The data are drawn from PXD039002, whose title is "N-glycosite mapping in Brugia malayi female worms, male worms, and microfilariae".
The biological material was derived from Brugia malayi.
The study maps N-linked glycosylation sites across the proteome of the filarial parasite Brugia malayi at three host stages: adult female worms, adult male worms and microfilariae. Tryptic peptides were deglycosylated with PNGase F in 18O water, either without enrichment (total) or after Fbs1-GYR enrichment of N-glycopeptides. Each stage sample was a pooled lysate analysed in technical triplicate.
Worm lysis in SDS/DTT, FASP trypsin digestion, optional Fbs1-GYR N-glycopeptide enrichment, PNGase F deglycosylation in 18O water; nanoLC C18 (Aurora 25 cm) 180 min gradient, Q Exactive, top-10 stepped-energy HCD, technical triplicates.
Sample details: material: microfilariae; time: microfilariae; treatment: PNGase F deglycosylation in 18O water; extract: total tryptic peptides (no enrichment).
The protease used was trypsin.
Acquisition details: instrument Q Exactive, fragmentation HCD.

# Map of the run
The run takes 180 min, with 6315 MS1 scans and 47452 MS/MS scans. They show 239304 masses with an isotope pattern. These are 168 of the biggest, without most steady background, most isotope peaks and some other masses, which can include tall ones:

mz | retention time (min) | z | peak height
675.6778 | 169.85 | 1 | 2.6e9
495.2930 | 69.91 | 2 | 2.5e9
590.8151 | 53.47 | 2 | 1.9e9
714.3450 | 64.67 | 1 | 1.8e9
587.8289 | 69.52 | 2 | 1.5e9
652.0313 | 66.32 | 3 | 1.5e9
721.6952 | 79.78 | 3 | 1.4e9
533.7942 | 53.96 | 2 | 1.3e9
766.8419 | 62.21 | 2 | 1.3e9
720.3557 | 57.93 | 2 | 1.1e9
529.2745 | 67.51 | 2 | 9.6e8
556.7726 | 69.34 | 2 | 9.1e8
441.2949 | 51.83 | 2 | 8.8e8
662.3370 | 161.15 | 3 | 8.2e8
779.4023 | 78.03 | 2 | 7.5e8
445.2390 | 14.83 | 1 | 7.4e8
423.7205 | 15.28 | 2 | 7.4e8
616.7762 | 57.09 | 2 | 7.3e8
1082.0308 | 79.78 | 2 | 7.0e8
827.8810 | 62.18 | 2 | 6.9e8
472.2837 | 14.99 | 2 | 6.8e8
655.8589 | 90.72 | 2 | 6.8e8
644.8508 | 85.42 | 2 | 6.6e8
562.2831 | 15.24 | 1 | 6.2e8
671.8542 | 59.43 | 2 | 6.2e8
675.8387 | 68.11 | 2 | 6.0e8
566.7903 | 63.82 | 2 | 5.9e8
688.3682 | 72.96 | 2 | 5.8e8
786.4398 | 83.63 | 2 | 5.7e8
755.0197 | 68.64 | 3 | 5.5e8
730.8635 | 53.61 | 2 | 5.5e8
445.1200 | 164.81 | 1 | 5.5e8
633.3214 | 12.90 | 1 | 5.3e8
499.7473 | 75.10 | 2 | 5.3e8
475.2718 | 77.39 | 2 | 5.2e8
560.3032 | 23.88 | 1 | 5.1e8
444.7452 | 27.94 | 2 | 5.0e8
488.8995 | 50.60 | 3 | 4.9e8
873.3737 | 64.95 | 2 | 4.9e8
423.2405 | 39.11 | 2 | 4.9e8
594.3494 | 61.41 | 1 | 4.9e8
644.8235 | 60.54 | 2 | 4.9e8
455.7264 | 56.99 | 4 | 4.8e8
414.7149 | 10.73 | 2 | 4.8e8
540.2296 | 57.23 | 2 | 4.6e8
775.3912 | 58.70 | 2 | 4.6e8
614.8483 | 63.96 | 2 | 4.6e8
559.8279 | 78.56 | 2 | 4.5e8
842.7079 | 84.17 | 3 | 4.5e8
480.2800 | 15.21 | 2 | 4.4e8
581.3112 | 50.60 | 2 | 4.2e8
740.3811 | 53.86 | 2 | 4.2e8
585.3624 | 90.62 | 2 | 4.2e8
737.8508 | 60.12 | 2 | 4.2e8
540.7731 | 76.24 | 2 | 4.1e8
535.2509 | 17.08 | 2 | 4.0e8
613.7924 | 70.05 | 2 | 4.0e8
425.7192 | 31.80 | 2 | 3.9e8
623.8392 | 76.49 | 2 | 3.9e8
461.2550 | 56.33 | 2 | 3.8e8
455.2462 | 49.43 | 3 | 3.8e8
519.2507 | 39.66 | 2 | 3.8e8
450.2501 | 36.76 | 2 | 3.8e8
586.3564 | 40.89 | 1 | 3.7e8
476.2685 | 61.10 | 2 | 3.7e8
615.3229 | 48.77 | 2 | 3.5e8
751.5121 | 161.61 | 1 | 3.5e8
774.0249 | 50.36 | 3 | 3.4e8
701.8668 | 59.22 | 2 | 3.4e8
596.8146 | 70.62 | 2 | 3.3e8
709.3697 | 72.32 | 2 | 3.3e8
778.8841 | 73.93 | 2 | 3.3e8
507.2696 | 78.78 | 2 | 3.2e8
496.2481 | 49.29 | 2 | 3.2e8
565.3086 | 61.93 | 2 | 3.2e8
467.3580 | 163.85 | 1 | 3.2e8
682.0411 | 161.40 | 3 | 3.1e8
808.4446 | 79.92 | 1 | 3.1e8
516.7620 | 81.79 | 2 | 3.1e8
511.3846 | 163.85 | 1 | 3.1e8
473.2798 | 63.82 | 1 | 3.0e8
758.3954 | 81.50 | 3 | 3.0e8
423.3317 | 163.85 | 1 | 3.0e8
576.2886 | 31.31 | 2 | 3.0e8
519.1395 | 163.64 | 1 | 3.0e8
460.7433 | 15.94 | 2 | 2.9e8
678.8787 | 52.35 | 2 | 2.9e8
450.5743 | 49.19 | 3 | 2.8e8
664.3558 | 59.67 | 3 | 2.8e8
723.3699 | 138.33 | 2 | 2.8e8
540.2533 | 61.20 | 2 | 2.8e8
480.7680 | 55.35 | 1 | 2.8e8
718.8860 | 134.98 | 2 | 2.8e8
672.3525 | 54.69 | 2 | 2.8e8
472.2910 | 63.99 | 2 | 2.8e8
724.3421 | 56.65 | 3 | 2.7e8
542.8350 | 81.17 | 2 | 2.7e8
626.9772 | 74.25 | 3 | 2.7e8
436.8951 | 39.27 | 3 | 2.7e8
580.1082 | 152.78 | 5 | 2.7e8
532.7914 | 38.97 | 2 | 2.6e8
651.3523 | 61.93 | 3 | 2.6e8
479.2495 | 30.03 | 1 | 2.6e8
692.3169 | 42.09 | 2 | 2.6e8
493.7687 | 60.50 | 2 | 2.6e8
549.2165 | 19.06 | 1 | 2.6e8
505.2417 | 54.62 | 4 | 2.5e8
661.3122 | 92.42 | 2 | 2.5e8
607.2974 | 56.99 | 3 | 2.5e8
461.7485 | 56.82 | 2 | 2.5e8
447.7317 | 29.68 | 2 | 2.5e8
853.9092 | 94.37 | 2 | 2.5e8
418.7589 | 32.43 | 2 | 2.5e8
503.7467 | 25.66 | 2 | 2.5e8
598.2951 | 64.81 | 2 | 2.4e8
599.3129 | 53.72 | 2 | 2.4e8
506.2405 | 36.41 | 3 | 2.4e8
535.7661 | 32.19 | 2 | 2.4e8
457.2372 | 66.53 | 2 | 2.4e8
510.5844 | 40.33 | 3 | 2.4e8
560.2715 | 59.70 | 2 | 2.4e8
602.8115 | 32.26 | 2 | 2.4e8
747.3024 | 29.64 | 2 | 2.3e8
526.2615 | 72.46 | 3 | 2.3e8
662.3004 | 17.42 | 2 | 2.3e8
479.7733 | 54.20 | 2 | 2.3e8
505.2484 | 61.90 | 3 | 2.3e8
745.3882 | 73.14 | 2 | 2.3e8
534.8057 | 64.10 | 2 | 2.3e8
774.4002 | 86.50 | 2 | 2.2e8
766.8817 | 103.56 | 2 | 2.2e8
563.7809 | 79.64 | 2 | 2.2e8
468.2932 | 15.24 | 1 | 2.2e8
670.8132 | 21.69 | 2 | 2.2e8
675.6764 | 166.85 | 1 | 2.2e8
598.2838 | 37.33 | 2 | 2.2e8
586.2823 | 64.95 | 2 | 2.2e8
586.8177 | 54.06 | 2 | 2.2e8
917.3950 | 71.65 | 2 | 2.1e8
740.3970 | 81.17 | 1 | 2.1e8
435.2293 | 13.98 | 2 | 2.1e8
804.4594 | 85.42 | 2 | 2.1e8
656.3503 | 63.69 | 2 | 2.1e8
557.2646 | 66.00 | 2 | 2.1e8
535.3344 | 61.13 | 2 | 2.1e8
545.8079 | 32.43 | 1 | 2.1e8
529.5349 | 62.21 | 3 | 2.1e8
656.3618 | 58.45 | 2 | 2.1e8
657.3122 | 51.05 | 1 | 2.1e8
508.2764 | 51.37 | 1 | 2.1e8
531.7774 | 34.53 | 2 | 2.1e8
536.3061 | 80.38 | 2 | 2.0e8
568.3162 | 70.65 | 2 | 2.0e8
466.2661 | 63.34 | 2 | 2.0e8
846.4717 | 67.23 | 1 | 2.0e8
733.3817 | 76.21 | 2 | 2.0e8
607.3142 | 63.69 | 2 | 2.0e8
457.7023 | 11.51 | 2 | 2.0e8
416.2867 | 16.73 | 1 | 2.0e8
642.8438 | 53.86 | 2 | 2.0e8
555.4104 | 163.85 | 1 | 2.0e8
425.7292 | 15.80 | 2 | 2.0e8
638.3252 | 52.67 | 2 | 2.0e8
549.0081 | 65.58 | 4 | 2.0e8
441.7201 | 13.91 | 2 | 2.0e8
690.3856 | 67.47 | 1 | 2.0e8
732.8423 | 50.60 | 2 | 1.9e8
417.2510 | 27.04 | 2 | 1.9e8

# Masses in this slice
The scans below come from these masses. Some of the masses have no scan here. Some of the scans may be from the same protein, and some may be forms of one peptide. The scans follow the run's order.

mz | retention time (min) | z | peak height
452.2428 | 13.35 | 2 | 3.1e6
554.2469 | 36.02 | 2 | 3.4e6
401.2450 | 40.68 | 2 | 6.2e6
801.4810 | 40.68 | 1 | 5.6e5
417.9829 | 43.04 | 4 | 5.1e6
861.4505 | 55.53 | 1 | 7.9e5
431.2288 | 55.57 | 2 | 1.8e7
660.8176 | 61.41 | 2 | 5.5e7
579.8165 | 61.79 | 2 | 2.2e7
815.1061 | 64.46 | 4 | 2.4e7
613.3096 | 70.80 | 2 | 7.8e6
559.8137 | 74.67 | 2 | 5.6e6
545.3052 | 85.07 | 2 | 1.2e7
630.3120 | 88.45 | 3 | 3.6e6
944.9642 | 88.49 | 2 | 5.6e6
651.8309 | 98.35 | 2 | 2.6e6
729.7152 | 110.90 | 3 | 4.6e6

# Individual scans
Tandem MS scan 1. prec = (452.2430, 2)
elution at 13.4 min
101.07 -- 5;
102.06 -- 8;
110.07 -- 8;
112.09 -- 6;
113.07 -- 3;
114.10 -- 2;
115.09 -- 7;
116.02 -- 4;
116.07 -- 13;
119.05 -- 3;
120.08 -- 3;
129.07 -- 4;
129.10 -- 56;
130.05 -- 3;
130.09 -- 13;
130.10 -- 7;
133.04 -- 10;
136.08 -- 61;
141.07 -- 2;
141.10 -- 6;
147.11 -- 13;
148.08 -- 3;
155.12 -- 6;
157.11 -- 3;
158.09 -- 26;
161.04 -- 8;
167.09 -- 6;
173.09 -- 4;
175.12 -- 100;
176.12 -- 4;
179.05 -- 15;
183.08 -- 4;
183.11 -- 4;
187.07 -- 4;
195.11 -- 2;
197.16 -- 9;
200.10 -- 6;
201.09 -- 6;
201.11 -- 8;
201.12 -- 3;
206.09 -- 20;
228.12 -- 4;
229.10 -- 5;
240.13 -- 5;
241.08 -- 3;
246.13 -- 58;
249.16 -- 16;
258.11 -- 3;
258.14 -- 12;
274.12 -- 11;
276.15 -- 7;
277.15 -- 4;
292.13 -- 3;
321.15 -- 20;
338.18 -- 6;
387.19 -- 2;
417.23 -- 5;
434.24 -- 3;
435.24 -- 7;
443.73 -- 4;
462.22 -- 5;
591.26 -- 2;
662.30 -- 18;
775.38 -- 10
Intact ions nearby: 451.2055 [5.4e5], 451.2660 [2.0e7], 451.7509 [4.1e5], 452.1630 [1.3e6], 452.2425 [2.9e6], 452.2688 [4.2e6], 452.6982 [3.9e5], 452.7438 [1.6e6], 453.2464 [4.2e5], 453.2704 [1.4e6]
Peaks accounted for:
y1	147.11
y2	276.15
y4	462.22
y5	591.26
y6	662.30
y7	775.38
y1-H2O	129.10
y1-NH3	130.09
y2-H2O	258.14
y3-H2O	387.19
precursor-NH3^2	443.73
imm E	102.06
Proposed peptide: KIAEGEEK
Probability correct: 90%

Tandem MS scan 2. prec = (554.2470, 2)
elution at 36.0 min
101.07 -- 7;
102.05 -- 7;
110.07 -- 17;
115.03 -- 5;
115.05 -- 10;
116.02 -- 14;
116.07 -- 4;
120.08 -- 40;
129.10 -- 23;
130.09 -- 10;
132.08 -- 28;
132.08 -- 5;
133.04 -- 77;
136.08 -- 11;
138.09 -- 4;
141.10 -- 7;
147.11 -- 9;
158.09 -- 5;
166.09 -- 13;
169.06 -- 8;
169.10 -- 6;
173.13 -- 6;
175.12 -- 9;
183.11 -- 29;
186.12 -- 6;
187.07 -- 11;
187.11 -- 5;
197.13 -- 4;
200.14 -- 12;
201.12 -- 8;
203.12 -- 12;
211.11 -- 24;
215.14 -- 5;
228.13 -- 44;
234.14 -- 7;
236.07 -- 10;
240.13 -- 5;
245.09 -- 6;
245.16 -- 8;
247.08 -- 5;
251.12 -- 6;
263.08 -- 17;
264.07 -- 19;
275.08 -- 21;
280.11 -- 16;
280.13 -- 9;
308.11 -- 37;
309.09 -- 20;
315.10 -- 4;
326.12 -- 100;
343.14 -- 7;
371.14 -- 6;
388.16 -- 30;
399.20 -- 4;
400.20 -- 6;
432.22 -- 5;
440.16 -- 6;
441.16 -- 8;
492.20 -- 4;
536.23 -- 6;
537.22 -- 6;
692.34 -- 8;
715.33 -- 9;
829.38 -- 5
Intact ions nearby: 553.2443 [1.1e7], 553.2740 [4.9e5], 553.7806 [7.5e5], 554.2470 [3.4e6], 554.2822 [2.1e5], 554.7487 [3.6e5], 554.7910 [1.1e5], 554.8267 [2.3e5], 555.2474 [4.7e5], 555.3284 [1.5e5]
Peaks accounted for:
y1	175.12
y3	432.22
y6	715.33
y7	829.38
y1-NH3	158.09
a2	251.12
imm Q	101.07
imm E	102.05
imm F	120.08
Proposed peptide: FMNPADQER
Probability correct: 60%
Other contenders: another sequence or form [40%]

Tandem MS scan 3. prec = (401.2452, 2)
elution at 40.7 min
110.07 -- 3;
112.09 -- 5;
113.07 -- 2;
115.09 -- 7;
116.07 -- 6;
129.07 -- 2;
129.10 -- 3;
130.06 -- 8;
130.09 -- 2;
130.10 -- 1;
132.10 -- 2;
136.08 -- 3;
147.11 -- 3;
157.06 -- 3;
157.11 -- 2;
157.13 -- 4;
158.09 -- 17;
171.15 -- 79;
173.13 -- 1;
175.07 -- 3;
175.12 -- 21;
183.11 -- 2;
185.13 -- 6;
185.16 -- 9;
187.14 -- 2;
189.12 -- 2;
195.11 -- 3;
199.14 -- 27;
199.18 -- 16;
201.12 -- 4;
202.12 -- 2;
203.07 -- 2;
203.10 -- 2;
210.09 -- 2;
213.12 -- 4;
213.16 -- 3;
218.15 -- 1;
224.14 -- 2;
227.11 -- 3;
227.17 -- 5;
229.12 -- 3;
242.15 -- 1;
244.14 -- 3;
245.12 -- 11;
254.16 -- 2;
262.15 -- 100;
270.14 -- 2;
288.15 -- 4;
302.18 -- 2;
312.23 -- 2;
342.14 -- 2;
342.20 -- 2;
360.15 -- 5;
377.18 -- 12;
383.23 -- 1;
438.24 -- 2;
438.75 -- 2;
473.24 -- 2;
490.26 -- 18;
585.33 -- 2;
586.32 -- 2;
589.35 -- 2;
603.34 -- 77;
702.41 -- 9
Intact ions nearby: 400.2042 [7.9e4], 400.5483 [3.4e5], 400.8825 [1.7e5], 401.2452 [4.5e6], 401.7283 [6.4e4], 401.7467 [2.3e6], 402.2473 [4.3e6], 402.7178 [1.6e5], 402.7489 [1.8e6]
Peaks accounted for:
y1	175.12
y2	262.15
y3	377.18
y4	490.26
y5	603.34
y5^2	302.18
y6	702.41
b2	199.14
b3	312.23
y1-H2O	157.11
y1-NH3	158.09
y2-H2O	244.14
y2-NH3	245.12
y3-NH3	360.15
y4-NH3	473.24
y5-H2O	585.33
y5-NH3	586.32
a2	171.15
DS-CO internal	175.07
VL-CO internal	185.16
LL-CO internal	199.18
LD-CO internal	201.12
DS internal	203.07
VL internal	213.16
LL internal	227.17
LD internal	229.12
LLD internal	342.20
imm R-NH3	112.09
Proposed peptide: VVLLDSR
Probability correct: 99%

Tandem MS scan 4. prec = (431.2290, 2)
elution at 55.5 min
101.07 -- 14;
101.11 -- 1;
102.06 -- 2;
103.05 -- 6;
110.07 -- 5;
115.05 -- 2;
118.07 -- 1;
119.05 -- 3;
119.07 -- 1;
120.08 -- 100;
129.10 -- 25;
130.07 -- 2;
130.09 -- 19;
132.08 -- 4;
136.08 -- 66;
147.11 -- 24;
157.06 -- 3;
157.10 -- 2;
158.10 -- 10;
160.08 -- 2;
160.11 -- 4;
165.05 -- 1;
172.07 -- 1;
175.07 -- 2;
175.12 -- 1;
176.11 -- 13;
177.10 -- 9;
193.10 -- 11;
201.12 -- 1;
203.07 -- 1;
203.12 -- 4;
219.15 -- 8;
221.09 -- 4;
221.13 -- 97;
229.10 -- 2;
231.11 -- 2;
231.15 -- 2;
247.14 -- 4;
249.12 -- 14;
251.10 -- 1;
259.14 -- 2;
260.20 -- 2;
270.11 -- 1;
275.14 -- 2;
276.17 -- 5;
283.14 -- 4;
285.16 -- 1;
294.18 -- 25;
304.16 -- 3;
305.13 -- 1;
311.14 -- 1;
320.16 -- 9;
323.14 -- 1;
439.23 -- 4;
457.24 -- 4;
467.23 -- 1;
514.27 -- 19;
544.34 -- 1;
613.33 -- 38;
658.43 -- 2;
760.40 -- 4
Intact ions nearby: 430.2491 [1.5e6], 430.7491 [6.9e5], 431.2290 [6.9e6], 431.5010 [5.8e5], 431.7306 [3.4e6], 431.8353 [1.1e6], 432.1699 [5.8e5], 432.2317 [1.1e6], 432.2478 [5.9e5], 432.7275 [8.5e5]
Peaks accounted for:
y1	147.11
y2	294.18
y3	457.24
y4	514.27
y5	613.33
y6	760.40
b2	249.12
y1-H2O	129.10
y1-NH3	130.09
y2-H2O	276.17
y3-H2O	439.23
b2-H2O	231.11
a2	221.13
VG internal	157.10
GY-CO internal	193.10
FV-CO internal	219.15
GY internal	221.09
FV internal	247.14
YF-CO internal	283.14
FVG internal	304.16
YF internal	311.14
VGY internal	320.16
FVGY internal	467.23
imm K	101.11
imm F	120.08
imm Y	136.08
Proposed peptide: TFVGYFK
Probability correct: 99%

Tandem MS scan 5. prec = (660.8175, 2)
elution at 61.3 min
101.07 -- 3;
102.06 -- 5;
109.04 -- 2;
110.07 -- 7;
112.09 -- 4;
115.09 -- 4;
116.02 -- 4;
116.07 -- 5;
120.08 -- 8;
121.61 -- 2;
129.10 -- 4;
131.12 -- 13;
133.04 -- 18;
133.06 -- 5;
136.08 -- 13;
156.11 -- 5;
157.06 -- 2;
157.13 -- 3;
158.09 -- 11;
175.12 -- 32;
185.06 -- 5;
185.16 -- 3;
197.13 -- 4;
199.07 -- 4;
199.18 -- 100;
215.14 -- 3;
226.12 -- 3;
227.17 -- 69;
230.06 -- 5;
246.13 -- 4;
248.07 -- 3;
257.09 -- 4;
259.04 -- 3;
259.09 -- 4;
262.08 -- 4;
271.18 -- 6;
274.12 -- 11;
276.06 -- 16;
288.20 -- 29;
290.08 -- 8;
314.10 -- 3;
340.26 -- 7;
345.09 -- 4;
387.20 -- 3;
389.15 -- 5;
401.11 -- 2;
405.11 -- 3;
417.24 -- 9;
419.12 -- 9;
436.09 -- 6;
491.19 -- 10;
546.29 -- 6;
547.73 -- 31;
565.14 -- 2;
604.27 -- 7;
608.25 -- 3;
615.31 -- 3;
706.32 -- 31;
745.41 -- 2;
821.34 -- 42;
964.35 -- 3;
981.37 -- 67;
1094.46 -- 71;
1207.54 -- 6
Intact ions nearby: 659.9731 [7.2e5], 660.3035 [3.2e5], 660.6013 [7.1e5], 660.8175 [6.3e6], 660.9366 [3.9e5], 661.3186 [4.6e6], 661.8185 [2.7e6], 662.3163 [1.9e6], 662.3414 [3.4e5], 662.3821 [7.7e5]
Peaks accounted for:
y1	175.12
y2	288.20
y3	417.24
y4	546.29
y5	706.32
y6	821.34
y7	981.37
y7^2	491.19
y8	1094.46
y8^2	547.73
y9	1207.54
y9^2	604.27
b2	227.17
b3	340.26
b5	615.31
y1-NH3	158.09
y2-NH3	271.18
y7-NH3	964.35
a2	199.18
LC(+57.02)-CO internal	246.13
C(+57.02)D-CO internal	248.07
EE internal	259.09
C(+57.02)E-CO internal	262.08
LC(+57.02) internal	274.12
C(+57.02)D internal	276.06
C(+57.02)E internal	290.08
LLC(+57.02) internal	387.20
LC(+57.02)D internal	389.15
C(+57.02)EE-H2O internal	401.11
DC(+57.02)E internal	405.11
C(+57.02)EE internal	419.12
C(+57.02)DC(+57.02) internal	436.09
C(+57.02)DC(+57.02)E internal	565.14
imm E	102.06
imm R-NH3	112.09
imm C(cam)	133.04
Proposed peptide: ILLC(+57.02)DC(+57.02)EELR
Probability correct: 99%

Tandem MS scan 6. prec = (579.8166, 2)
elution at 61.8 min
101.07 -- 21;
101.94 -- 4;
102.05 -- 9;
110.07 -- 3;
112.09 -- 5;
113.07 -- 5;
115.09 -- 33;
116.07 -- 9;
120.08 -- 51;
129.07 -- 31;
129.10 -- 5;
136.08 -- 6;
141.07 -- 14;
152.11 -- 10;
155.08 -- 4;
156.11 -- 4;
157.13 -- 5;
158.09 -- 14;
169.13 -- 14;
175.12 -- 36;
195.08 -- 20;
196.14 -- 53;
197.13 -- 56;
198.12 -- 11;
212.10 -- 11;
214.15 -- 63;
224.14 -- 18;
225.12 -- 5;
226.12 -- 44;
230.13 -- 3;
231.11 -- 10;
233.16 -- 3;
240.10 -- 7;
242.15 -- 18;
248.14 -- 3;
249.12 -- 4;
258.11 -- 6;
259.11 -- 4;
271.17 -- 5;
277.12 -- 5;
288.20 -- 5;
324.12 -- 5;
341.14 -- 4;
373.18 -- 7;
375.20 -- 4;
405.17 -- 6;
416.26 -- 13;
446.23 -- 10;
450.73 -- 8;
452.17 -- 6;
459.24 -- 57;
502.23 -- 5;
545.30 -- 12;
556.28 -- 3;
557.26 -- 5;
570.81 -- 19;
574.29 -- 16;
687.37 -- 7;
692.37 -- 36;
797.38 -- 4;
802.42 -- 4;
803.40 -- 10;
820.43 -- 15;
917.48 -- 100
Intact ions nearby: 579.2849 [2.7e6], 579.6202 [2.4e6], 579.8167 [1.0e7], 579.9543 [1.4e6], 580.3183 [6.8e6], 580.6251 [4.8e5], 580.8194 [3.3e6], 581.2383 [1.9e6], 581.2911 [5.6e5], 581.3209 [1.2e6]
Peaks accounted for:
y1	175.12
y2	288.20
y3	416.26
y4	545.30
y5	692.37
y6	820.43
y7	917.48
y7^2	459.24
b2	242.15
y1-NH3	158.09
y2-NH3	271.17
y6-H2O	802.42
y6-NH3	803.40
y7-NH3^2	450.73
b2-H2O	224.14
b2-NH3	225.12
a1	101.07
a2	214.15
precursor-H2O^2	570.81
PQ-CO internal	198.12
PQ internal	226.12
EQ-H2O internal	240.10
FE-CO internal	249.12
EQ internal	258.11
FE-H2O internal	259.11
FE internal	277.12
PQF internal	373.18
QFE internal	405.17
PQFE internal	502.23
imm E	102.05
imm R-NH3	112.09
imm F	120.08
Proposed peptide: QLPQFEQLR
Probability correct: 99%

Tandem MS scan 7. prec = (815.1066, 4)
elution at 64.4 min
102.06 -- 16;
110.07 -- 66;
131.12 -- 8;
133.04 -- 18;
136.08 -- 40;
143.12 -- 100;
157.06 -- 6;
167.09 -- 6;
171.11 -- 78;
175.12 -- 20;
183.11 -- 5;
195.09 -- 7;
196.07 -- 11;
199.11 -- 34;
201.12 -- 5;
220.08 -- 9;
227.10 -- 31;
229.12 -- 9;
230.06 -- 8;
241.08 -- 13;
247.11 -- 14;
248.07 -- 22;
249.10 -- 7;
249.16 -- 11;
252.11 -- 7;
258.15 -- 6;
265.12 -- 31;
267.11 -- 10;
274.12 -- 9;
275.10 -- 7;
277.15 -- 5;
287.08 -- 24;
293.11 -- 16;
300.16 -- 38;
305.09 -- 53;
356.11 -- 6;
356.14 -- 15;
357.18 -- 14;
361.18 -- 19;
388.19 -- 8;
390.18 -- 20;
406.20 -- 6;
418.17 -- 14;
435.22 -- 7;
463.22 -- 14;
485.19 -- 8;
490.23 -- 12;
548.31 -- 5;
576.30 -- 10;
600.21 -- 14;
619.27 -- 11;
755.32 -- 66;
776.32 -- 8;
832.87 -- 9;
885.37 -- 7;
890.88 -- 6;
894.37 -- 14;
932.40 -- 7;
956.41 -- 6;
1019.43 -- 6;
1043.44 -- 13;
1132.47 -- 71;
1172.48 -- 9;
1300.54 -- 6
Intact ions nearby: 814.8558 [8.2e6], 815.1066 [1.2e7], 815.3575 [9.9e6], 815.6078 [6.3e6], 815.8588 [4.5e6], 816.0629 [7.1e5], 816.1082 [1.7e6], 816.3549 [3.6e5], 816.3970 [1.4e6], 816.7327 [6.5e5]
Peaks accounted for:
y1	175.12
y3	361.18
y4	490.23
y5	619.27
y7	885.37
y8	956.41
y9	1043.44
y10	1172.48
y11	1300.54
y14^2	776.32
y15^2	832.87
y18^2	1019.43
y20^2	1132.47
y20^3	755.32
y24^3	894.37
b2	171.11
b3	300.16
b4	463.22
b5	576.30
a2	143.12
a4	435.22
a5	548.31
GH-CO internal	167.09
GH internal	195.09
PE-CO internal	199.11
VE-CO internal	201.12
C(+57.02)S-CO internal	220.08
PE internal	227.10
VE internal	229.12
C(+57.02)S-H2O internal	230.06
C(+57.02)S internal	248.07
EH-H2O internal	249.10
YL-CO internal	249.16
GGH internal	252.11
SGI internal	258.15
EY-CO internal	265.12
EH internal	267.11
LC(+57.02) internal	274.12
EY-H2O internal	275.10
YL internal	277.15
C(+57.02)SG-H2O internal	287.08
EY internal	293.11
C(+57.02)SG internal	305.09
PEE internal	356.14
EYL-H2O internal	388.19
EYL internal	406.20
LC(+57.02)SG internal	418.17
PEEE internal	485.19
PEEED internal	600.21
imm E	102.06
imm H	110.07
imm C(cam)	133.04
imm Y	136.08
Proposed peptide: AVEYLC(+57.02)SGIPEEEDLGGHQESAEHEEGER via the M+1 peak
Probability correct: 99%

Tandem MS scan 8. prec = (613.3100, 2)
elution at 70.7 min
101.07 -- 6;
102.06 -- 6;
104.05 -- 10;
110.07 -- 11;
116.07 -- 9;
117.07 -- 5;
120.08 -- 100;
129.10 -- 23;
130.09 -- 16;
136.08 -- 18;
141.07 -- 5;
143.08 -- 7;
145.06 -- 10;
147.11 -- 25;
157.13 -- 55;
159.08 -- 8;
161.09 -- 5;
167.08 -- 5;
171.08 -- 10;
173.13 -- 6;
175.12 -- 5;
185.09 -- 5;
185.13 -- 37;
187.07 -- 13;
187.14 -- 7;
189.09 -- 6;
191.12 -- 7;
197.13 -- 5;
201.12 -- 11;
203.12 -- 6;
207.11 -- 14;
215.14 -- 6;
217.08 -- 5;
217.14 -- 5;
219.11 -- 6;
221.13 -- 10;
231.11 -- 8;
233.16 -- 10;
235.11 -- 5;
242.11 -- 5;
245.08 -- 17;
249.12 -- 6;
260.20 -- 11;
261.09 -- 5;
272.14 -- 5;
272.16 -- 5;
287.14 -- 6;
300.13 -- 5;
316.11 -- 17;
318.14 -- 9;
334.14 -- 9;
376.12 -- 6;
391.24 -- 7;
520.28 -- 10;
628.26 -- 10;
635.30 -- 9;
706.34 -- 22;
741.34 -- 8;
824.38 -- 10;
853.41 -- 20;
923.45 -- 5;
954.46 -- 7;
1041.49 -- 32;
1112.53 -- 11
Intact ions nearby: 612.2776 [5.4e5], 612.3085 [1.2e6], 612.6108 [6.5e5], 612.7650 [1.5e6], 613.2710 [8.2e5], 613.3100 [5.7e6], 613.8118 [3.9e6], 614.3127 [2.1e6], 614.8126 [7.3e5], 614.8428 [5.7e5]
Peaks accounted for:
y1	147.11
y2	260.20
y3	391.24
y5	635.30
y7	853.41
y8	954.46
y9	1041.49
y10	1112.53
b2	185.13
b3	272.16
b5	520.28
b7	706.34
y1-H2O	129.10
y1-NH3	130.09
a2	157.13
AS-H2O internal	141.07
AS internal	159.08
ST-CO internal	161.09
ST-H2O internal	171.08
AD internal	187.07
ST internal	189.09
FA-CO internal	191.12
DE-CO internal	217.08
FA internal	219.11
TF-CO internal	221.13
TF-H2O internal	231.11
DE internal	245.08
TF internal	249.12
EM internal	261.09
ADE internal	316.11
FAD internal	334.14
DEM internal	376.12
imm E	102.06
imm M	104.05
imm F	120.08
Proposed peptide: LASTFADEMLK
Probability correct: 99%

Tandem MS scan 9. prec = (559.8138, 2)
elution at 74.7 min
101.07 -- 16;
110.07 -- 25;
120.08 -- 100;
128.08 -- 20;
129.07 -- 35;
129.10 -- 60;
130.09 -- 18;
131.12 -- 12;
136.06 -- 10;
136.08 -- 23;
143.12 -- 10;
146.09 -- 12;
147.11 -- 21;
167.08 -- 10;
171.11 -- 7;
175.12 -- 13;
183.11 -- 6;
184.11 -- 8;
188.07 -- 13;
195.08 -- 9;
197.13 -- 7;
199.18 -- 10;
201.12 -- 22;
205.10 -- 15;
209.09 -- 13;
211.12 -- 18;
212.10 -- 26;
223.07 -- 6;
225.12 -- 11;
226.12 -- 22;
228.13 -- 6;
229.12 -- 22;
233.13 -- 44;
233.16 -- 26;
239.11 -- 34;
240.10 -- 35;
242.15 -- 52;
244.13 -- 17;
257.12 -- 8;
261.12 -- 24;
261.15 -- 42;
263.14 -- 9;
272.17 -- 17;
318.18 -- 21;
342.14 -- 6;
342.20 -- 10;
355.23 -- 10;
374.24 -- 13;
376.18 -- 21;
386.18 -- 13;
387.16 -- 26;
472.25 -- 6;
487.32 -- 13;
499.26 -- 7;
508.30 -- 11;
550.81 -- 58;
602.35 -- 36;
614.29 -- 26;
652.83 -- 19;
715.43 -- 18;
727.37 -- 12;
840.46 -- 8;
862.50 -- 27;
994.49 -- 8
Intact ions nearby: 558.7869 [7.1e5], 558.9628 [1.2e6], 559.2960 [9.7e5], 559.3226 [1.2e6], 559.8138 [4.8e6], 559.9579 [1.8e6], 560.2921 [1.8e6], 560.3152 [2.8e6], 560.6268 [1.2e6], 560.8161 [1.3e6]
Peaks accounted for:
y1	147.11
y2	261.15
y3	374.24
y4	487.32
y5	602.35
y6	715.43
y7	862.50
b2	257.12
y1-H2O	129.10
y1-NH3	130.09
y2-NH3	244.13
b2-H2O	239.11
b2-NH3	240.10
b3-H2O	386.18
b3-NH3	387.16
b4-H2O	499.26
b5-H2O	614.29
b6-H2O	727.37
b7-H2O	840.46
a1	101.07
precursor-H2O^2	550.81
ID-CO internal	201.12
LN internal	228.13
ID internal	229.12
IDL internal	342.20
FID internal	376.18
imm F	120.08
Proposed peptide: QQFIDLLNK
Probability correct: 99%

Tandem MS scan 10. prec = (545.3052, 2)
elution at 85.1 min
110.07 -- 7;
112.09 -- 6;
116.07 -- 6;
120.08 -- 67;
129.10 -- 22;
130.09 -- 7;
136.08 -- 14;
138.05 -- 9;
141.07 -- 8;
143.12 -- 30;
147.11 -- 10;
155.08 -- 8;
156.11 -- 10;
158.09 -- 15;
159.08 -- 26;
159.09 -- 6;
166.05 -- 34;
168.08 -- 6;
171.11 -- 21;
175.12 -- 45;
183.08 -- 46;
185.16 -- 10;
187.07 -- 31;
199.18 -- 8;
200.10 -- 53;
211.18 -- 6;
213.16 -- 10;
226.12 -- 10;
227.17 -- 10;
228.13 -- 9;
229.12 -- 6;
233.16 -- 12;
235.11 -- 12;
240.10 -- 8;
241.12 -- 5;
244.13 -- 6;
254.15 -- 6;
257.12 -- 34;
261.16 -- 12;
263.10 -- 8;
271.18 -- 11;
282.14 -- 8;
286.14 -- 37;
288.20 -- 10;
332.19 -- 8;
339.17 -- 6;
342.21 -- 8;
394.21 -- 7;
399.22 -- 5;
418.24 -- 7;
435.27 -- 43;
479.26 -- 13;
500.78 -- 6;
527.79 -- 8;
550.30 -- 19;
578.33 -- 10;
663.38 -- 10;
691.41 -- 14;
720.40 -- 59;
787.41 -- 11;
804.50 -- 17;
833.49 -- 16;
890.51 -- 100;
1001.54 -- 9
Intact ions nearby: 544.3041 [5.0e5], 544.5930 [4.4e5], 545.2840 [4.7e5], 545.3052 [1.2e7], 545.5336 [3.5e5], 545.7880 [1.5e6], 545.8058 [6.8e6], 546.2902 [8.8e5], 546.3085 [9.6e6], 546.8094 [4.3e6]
Peaks accounted for:
y1	175.12
y2	288.20
y3	435.27
y4	550.30
y5	663.38
y5^2	332.19
y6	720.40
y7	833.49
y8	890.51
b2	200.10
b3	257.12
y1-NH3	158.09
y2-NH3	271.18
y3-NH3	418.24
y9-NH3	1001.54
y9-H2O^2	500.78
b2-NH3	183.08
b3-NH3	240.10
GL-CO internal	143.12
GL internal	171.11
GLG internal	228.13
LD internal	229.12
DF-CO internal	235.11
DF internal	263.10
imm R-NH3	112.09
imm F	120.08
Proposed peptide: AQGLGLDFLR
Probability correct: 99%
Probably co-isolated: DAVLLVFANK/2 at m/z 545.32, with y1 147.11, b2 187.07, y2 261.16, b3 286.14, b4 399.22, y4 479.26, y5 578.33, y6 691.41, y7 804.50

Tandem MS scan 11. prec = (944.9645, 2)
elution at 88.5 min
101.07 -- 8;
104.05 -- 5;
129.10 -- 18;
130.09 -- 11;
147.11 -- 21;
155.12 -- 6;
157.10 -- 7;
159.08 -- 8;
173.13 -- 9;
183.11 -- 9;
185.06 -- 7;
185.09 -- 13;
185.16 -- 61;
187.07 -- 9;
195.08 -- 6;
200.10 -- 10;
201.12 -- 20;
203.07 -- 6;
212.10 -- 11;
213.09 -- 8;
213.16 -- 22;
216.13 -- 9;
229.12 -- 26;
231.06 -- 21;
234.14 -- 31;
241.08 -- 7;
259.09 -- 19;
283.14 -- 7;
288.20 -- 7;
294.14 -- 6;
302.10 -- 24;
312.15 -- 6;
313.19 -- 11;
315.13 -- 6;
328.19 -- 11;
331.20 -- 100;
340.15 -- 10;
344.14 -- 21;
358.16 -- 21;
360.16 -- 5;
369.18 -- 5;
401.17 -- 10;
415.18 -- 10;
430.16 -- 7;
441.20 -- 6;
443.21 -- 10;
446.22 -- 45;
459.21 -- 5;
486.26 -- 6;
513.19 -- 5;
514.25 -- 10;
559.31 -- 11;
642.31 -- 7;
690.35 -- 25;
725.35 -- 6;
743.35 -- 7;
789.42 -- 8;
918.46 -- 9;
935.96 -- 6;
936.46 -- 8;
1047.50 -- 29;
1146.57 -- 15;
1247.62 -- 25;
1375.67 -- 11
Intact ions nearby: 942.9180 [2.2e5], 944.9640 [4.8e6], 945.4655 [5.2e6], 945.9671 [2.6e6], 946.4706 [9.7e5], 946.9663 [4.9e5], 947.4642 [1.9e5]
Peaks accounted for:
y1	147.11
y2	234.14
y3	331.20
y4	446.22
y5	559.31
y6	690.35
y7	789.42
y8	918.46
y9	1047.50
y10	1146.57
y11	1247.62
y12	1375.67
b2	213.16
b3	328.19
b4	443.21
b5	514.25
b6	642.31
b7	743.35
y1-H2O	129.10
y1-NH3	130.09
y2-H2O	216.13
y3-H2O	313.19
b7-H2O	725.35
a2	185.16
a5	486.26
precursor-H2O^2	935.96
precursor-NH3^2	936.46
PS-CO internal	157.10
DA-CO internal	159.08
TV-CO internal	173.13
TV-H2O internal	183.11
PS internal	185.09
DA internal	187.07
AQ internal	200.10
TV internal	201.12
DD-CO internal	203.07
DP internal	213.09
LD internal	229.12
DD internal	231.06
EE-H2O internal	241.08
EE internal	259.09
DDA internal	302.10
DAQ internal	315.13
VEE-H2O internal	340.15
LDD internal	344.14
VEE internal	358.16
EVM internal	360.16
LDDA internal	415.18
DDAQ internal	430.16
TVEE internal	459.21
imm Q	101.07
imm M	104.05
Proposed peptide: VLDDAQTVEEVMIDPSK
Probability correct: 99%

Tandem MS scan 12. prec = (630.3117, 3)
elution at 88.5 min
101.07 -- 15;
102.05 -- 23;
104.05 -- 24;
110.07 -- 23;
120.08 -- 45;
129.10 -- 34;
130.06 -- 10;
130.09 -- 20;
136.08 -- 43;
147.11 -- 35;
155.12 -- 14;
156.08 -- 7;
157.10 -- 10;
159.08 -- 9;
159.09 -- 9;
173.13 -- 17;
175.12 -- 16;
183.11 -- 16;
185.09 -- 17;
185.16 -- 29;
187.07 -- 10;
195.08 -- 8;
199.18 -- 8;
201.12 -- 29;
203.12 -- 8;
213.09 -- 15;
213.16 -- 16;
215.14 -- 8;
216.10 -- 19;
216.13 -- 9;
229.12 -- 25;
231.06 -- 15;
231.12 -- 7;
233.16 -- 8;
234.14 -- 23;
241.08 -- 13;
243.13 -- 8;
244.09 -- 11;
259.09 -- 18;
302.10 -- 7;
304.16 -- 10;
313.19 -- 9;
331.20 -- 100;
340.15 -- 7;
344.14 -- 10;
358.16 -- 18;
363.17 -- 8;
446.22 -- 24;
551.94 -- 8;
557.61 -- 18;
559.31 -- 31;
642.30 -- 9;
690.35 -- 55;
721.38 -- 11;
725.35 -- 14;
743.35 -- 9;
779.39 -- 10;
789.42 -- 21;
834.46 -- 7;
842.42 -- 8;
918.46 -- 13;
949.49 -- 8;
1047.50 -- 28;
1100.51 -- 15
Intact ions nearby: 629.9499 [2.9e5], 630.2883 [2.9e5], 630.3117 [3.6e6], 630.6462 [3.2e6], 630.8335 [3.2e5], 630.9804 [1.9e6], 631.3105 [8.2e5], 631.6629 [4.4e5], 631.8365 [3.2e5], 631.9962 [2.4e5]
The same neutral mass as scan 11, in a different charge state and at about the same time. The peaks in common include scan 11's y2, y3, y4, y5, y6, y7, y8 and y9.
Peaks accounted for:
y1	147.11
y2	234.14
y3	331.20
y4	446.22
y5	559.31
y6	690.35
y7	789.42
y8	918.46
y9	1047.50
b2	213.16
b6	642.30
b7	743.35
b8	842.42
b10	1100.51
y1-H2O	129.10
y1-NH3	130.09
y2-H2O	216.13
y3-H2O	313.19
y3-H2O^2	157.10
b7-H2O	725.35
a2	185.16
DA-CO internal	159.08
TV-CO internal	173.13
TV-H2O internal	183.11
PS internal	185.09
DA internal	187.07
TV internal	201.12
VM-CO internal	203.12
DP internal	213.09
LD internal	229.12
DD internal	231.06
VM internal	231.12
EE-H2O internal	241.08
EE internal	259.09
DDA internal	302.10
VEE-H2O internal	340.15
LDD internal	344.14
VEE internal	358.16
imm Q	101.07
imm E	102.05
imm M	104.05
Proposed peptide: VLDDAQTVEEVMIDPSK
Probability correct: 99%

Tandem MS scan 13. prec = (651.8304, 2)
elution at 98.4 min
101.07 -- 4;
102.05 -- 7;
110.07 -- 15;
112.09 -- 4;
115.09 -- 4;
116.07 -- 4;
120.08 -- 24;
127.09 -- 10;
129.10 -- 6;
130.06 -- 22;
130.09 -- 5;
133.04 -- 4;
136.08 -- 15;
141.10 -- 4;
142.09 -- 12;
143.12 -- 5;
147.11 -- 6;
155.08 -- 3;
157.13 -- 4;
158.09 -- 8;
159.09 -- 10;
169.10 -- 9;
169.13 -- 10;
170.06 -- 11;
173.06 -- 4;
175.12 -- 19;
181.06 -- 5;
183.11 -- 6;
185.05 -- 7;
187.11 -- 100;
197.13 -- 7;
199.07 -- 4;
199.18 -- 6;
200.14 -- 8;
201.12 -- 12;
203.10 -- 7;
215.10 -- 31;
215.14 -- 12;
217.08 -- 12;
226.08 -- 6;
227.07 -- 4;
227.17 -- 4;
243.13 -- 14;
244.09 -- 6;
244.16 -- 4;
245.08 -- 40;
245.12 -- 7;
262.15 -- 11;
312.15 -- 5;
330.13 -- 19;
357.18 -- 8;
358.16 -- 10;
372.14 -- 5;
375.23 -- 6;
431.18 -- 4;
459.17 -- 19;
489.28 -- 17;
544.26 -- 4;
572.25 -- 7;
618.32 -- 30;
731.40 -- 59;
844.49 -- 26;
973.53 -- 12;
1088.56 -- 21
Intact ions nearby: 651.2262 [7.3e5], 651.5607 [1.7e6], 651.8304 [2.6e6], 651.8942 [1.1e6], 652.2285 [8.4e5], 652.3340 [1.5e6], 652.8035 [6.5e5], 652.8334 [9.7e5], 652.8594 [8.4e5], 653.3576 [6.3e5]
Peaks accounted for:
y1	175.12
y2	262.15
y3	375.23
y4	489.28
y5	618.32
y6	731.40
y7	844.49
y8	973.53
y9	1088.56
b2	215.10
b3	330.13
b4	459.17
b5	572.25
y1-NH3	158.09
y2-NH3	245.12
a2	187.11
a4	431.18
a5	544.26
LS-H2O internal	183.11
IL-CO internal	199.18
LS internal	201.12
EI-CO internal	215.14
DE-CO internal	217.08
EN-H2O internal	226.08
DE-H2O internal	227.07
IL internal	227.17
EI internal	243.13
EN internal	244.09
DE internal	245.08
LEN internal	357.18
DEI internal	358.16
imm E	102.05
imm R-NH3	112.09
Proposed peptide: DVDEILENLSR
Probability correct: 99%

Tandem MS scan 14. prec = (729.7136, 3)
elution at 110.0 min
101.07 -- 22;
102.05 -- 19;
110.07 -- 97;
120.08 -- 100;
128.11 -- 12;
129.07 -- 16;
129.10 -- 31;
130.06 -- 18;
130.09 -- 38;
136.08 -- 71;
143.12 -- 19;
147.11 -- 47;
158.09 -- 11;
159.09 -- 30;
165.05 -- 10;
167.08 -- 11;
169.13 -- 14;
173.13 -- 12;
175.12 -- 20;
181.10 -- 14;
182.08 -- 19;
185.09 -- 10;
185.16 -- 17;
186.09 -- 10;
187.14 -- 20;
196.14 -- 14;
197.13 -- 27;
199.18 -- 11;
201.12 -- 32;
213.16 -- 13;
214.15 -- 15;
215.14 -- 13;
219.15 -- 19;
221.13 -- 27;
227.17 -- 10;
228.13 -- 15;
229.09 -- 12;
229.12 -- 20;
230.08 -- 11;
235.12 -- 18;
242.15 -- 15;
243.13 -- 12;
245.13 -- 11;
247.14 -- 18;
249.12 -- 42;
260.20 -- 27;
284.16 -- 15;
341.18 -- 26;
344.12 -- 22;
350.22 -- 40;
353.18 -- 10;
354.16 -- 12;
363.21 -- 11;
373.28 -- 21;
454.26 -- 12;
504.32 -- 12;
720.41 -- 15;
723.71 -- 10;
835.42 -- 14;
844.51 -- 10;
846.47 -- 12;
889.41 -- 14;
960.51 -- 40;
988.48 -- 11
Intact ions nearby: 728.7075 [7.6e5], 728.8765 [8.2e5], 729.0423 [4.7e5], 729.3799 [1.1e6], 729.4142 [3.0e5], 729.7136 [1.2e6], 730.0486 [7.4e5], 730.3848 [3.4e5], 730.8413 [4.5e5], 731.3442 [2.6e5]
Peaks accounted for: none made
Proposed peptide: no reliable match

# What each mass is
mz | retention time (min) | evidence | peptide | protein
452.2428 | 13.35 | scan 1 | KIAEGEEK | Bma-snr-2
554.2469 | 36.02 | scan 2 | FMNPADQER (uncertain) | bma-wbp-11, if the peptide is right
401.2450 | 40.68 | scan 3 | VVLLDSR | Bma-snr-2
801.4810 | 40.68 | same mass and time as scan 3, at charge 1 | VVLLDSR | Bma-snr-2
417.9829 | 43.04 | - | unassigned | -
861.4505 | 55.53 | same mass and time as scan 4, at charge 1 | TFVGYFK | Bma-snr-2
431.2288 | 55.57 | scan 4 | TFVGYFK | Bma-snr-2
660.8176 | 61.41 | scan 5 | ILLC(+57.02)DC(+57.02)EELR | Bma-snr-2
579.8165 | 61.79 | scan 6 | QLPQFEQLR | bma-rad-23
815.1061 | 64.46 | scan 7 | AVEYLC(+57.02)SGIPEEEDLGGHQESAEHEEGER via the M+1 peak | bma-rad-23
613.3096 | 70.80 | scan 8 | LASTFADEMLK | 2-amino-3-ketobutyrate coenzyme A ligase, mitochondrial (A0A0H5SC40)
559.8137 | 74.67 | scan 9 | QQFIDLLNK | 2-amino-3-ketobutyrate coenzyme A ligase, mitochondrial (A0A0H5SC40)
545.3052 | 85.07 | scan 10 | AQGLGLDFLR | bma-rad-23
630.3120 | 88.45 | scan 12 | VLDDAQTVEEVMIDPSK | bma-rad-23
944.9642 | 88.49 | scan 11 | VLDDAQTVEEVMIDPSK | bma-rad-23
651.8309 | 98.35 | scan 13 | DVDEILENLSR | bma-wbp-11
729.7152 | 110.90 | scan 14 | unassigned | -

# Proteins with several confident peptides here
- Scans 1, 3, 4 and 5: 4 peptides of Sm protein B (Bma-snr-2, A0A0I9NBF1). These scans cover residues 19-32, 40-49 and 58-65 of its 168 residues.
- Scans 6, 7, 10, 11 and 12: 4 peptides of UV excision repair protein RAD23 (bma-rad-23, A0A0K0JSB7). These scans cover residues 52-68 and 157-204 of its 332 residues.
- Scans 8 and 9: 2 peptides of 2-amino-3-ketobutyrate coenzyme A ligase, mitochondrial (Bm5998, A0A0H5SC40). These scans cover residues 27-35 and 361-371 of its 421 residues.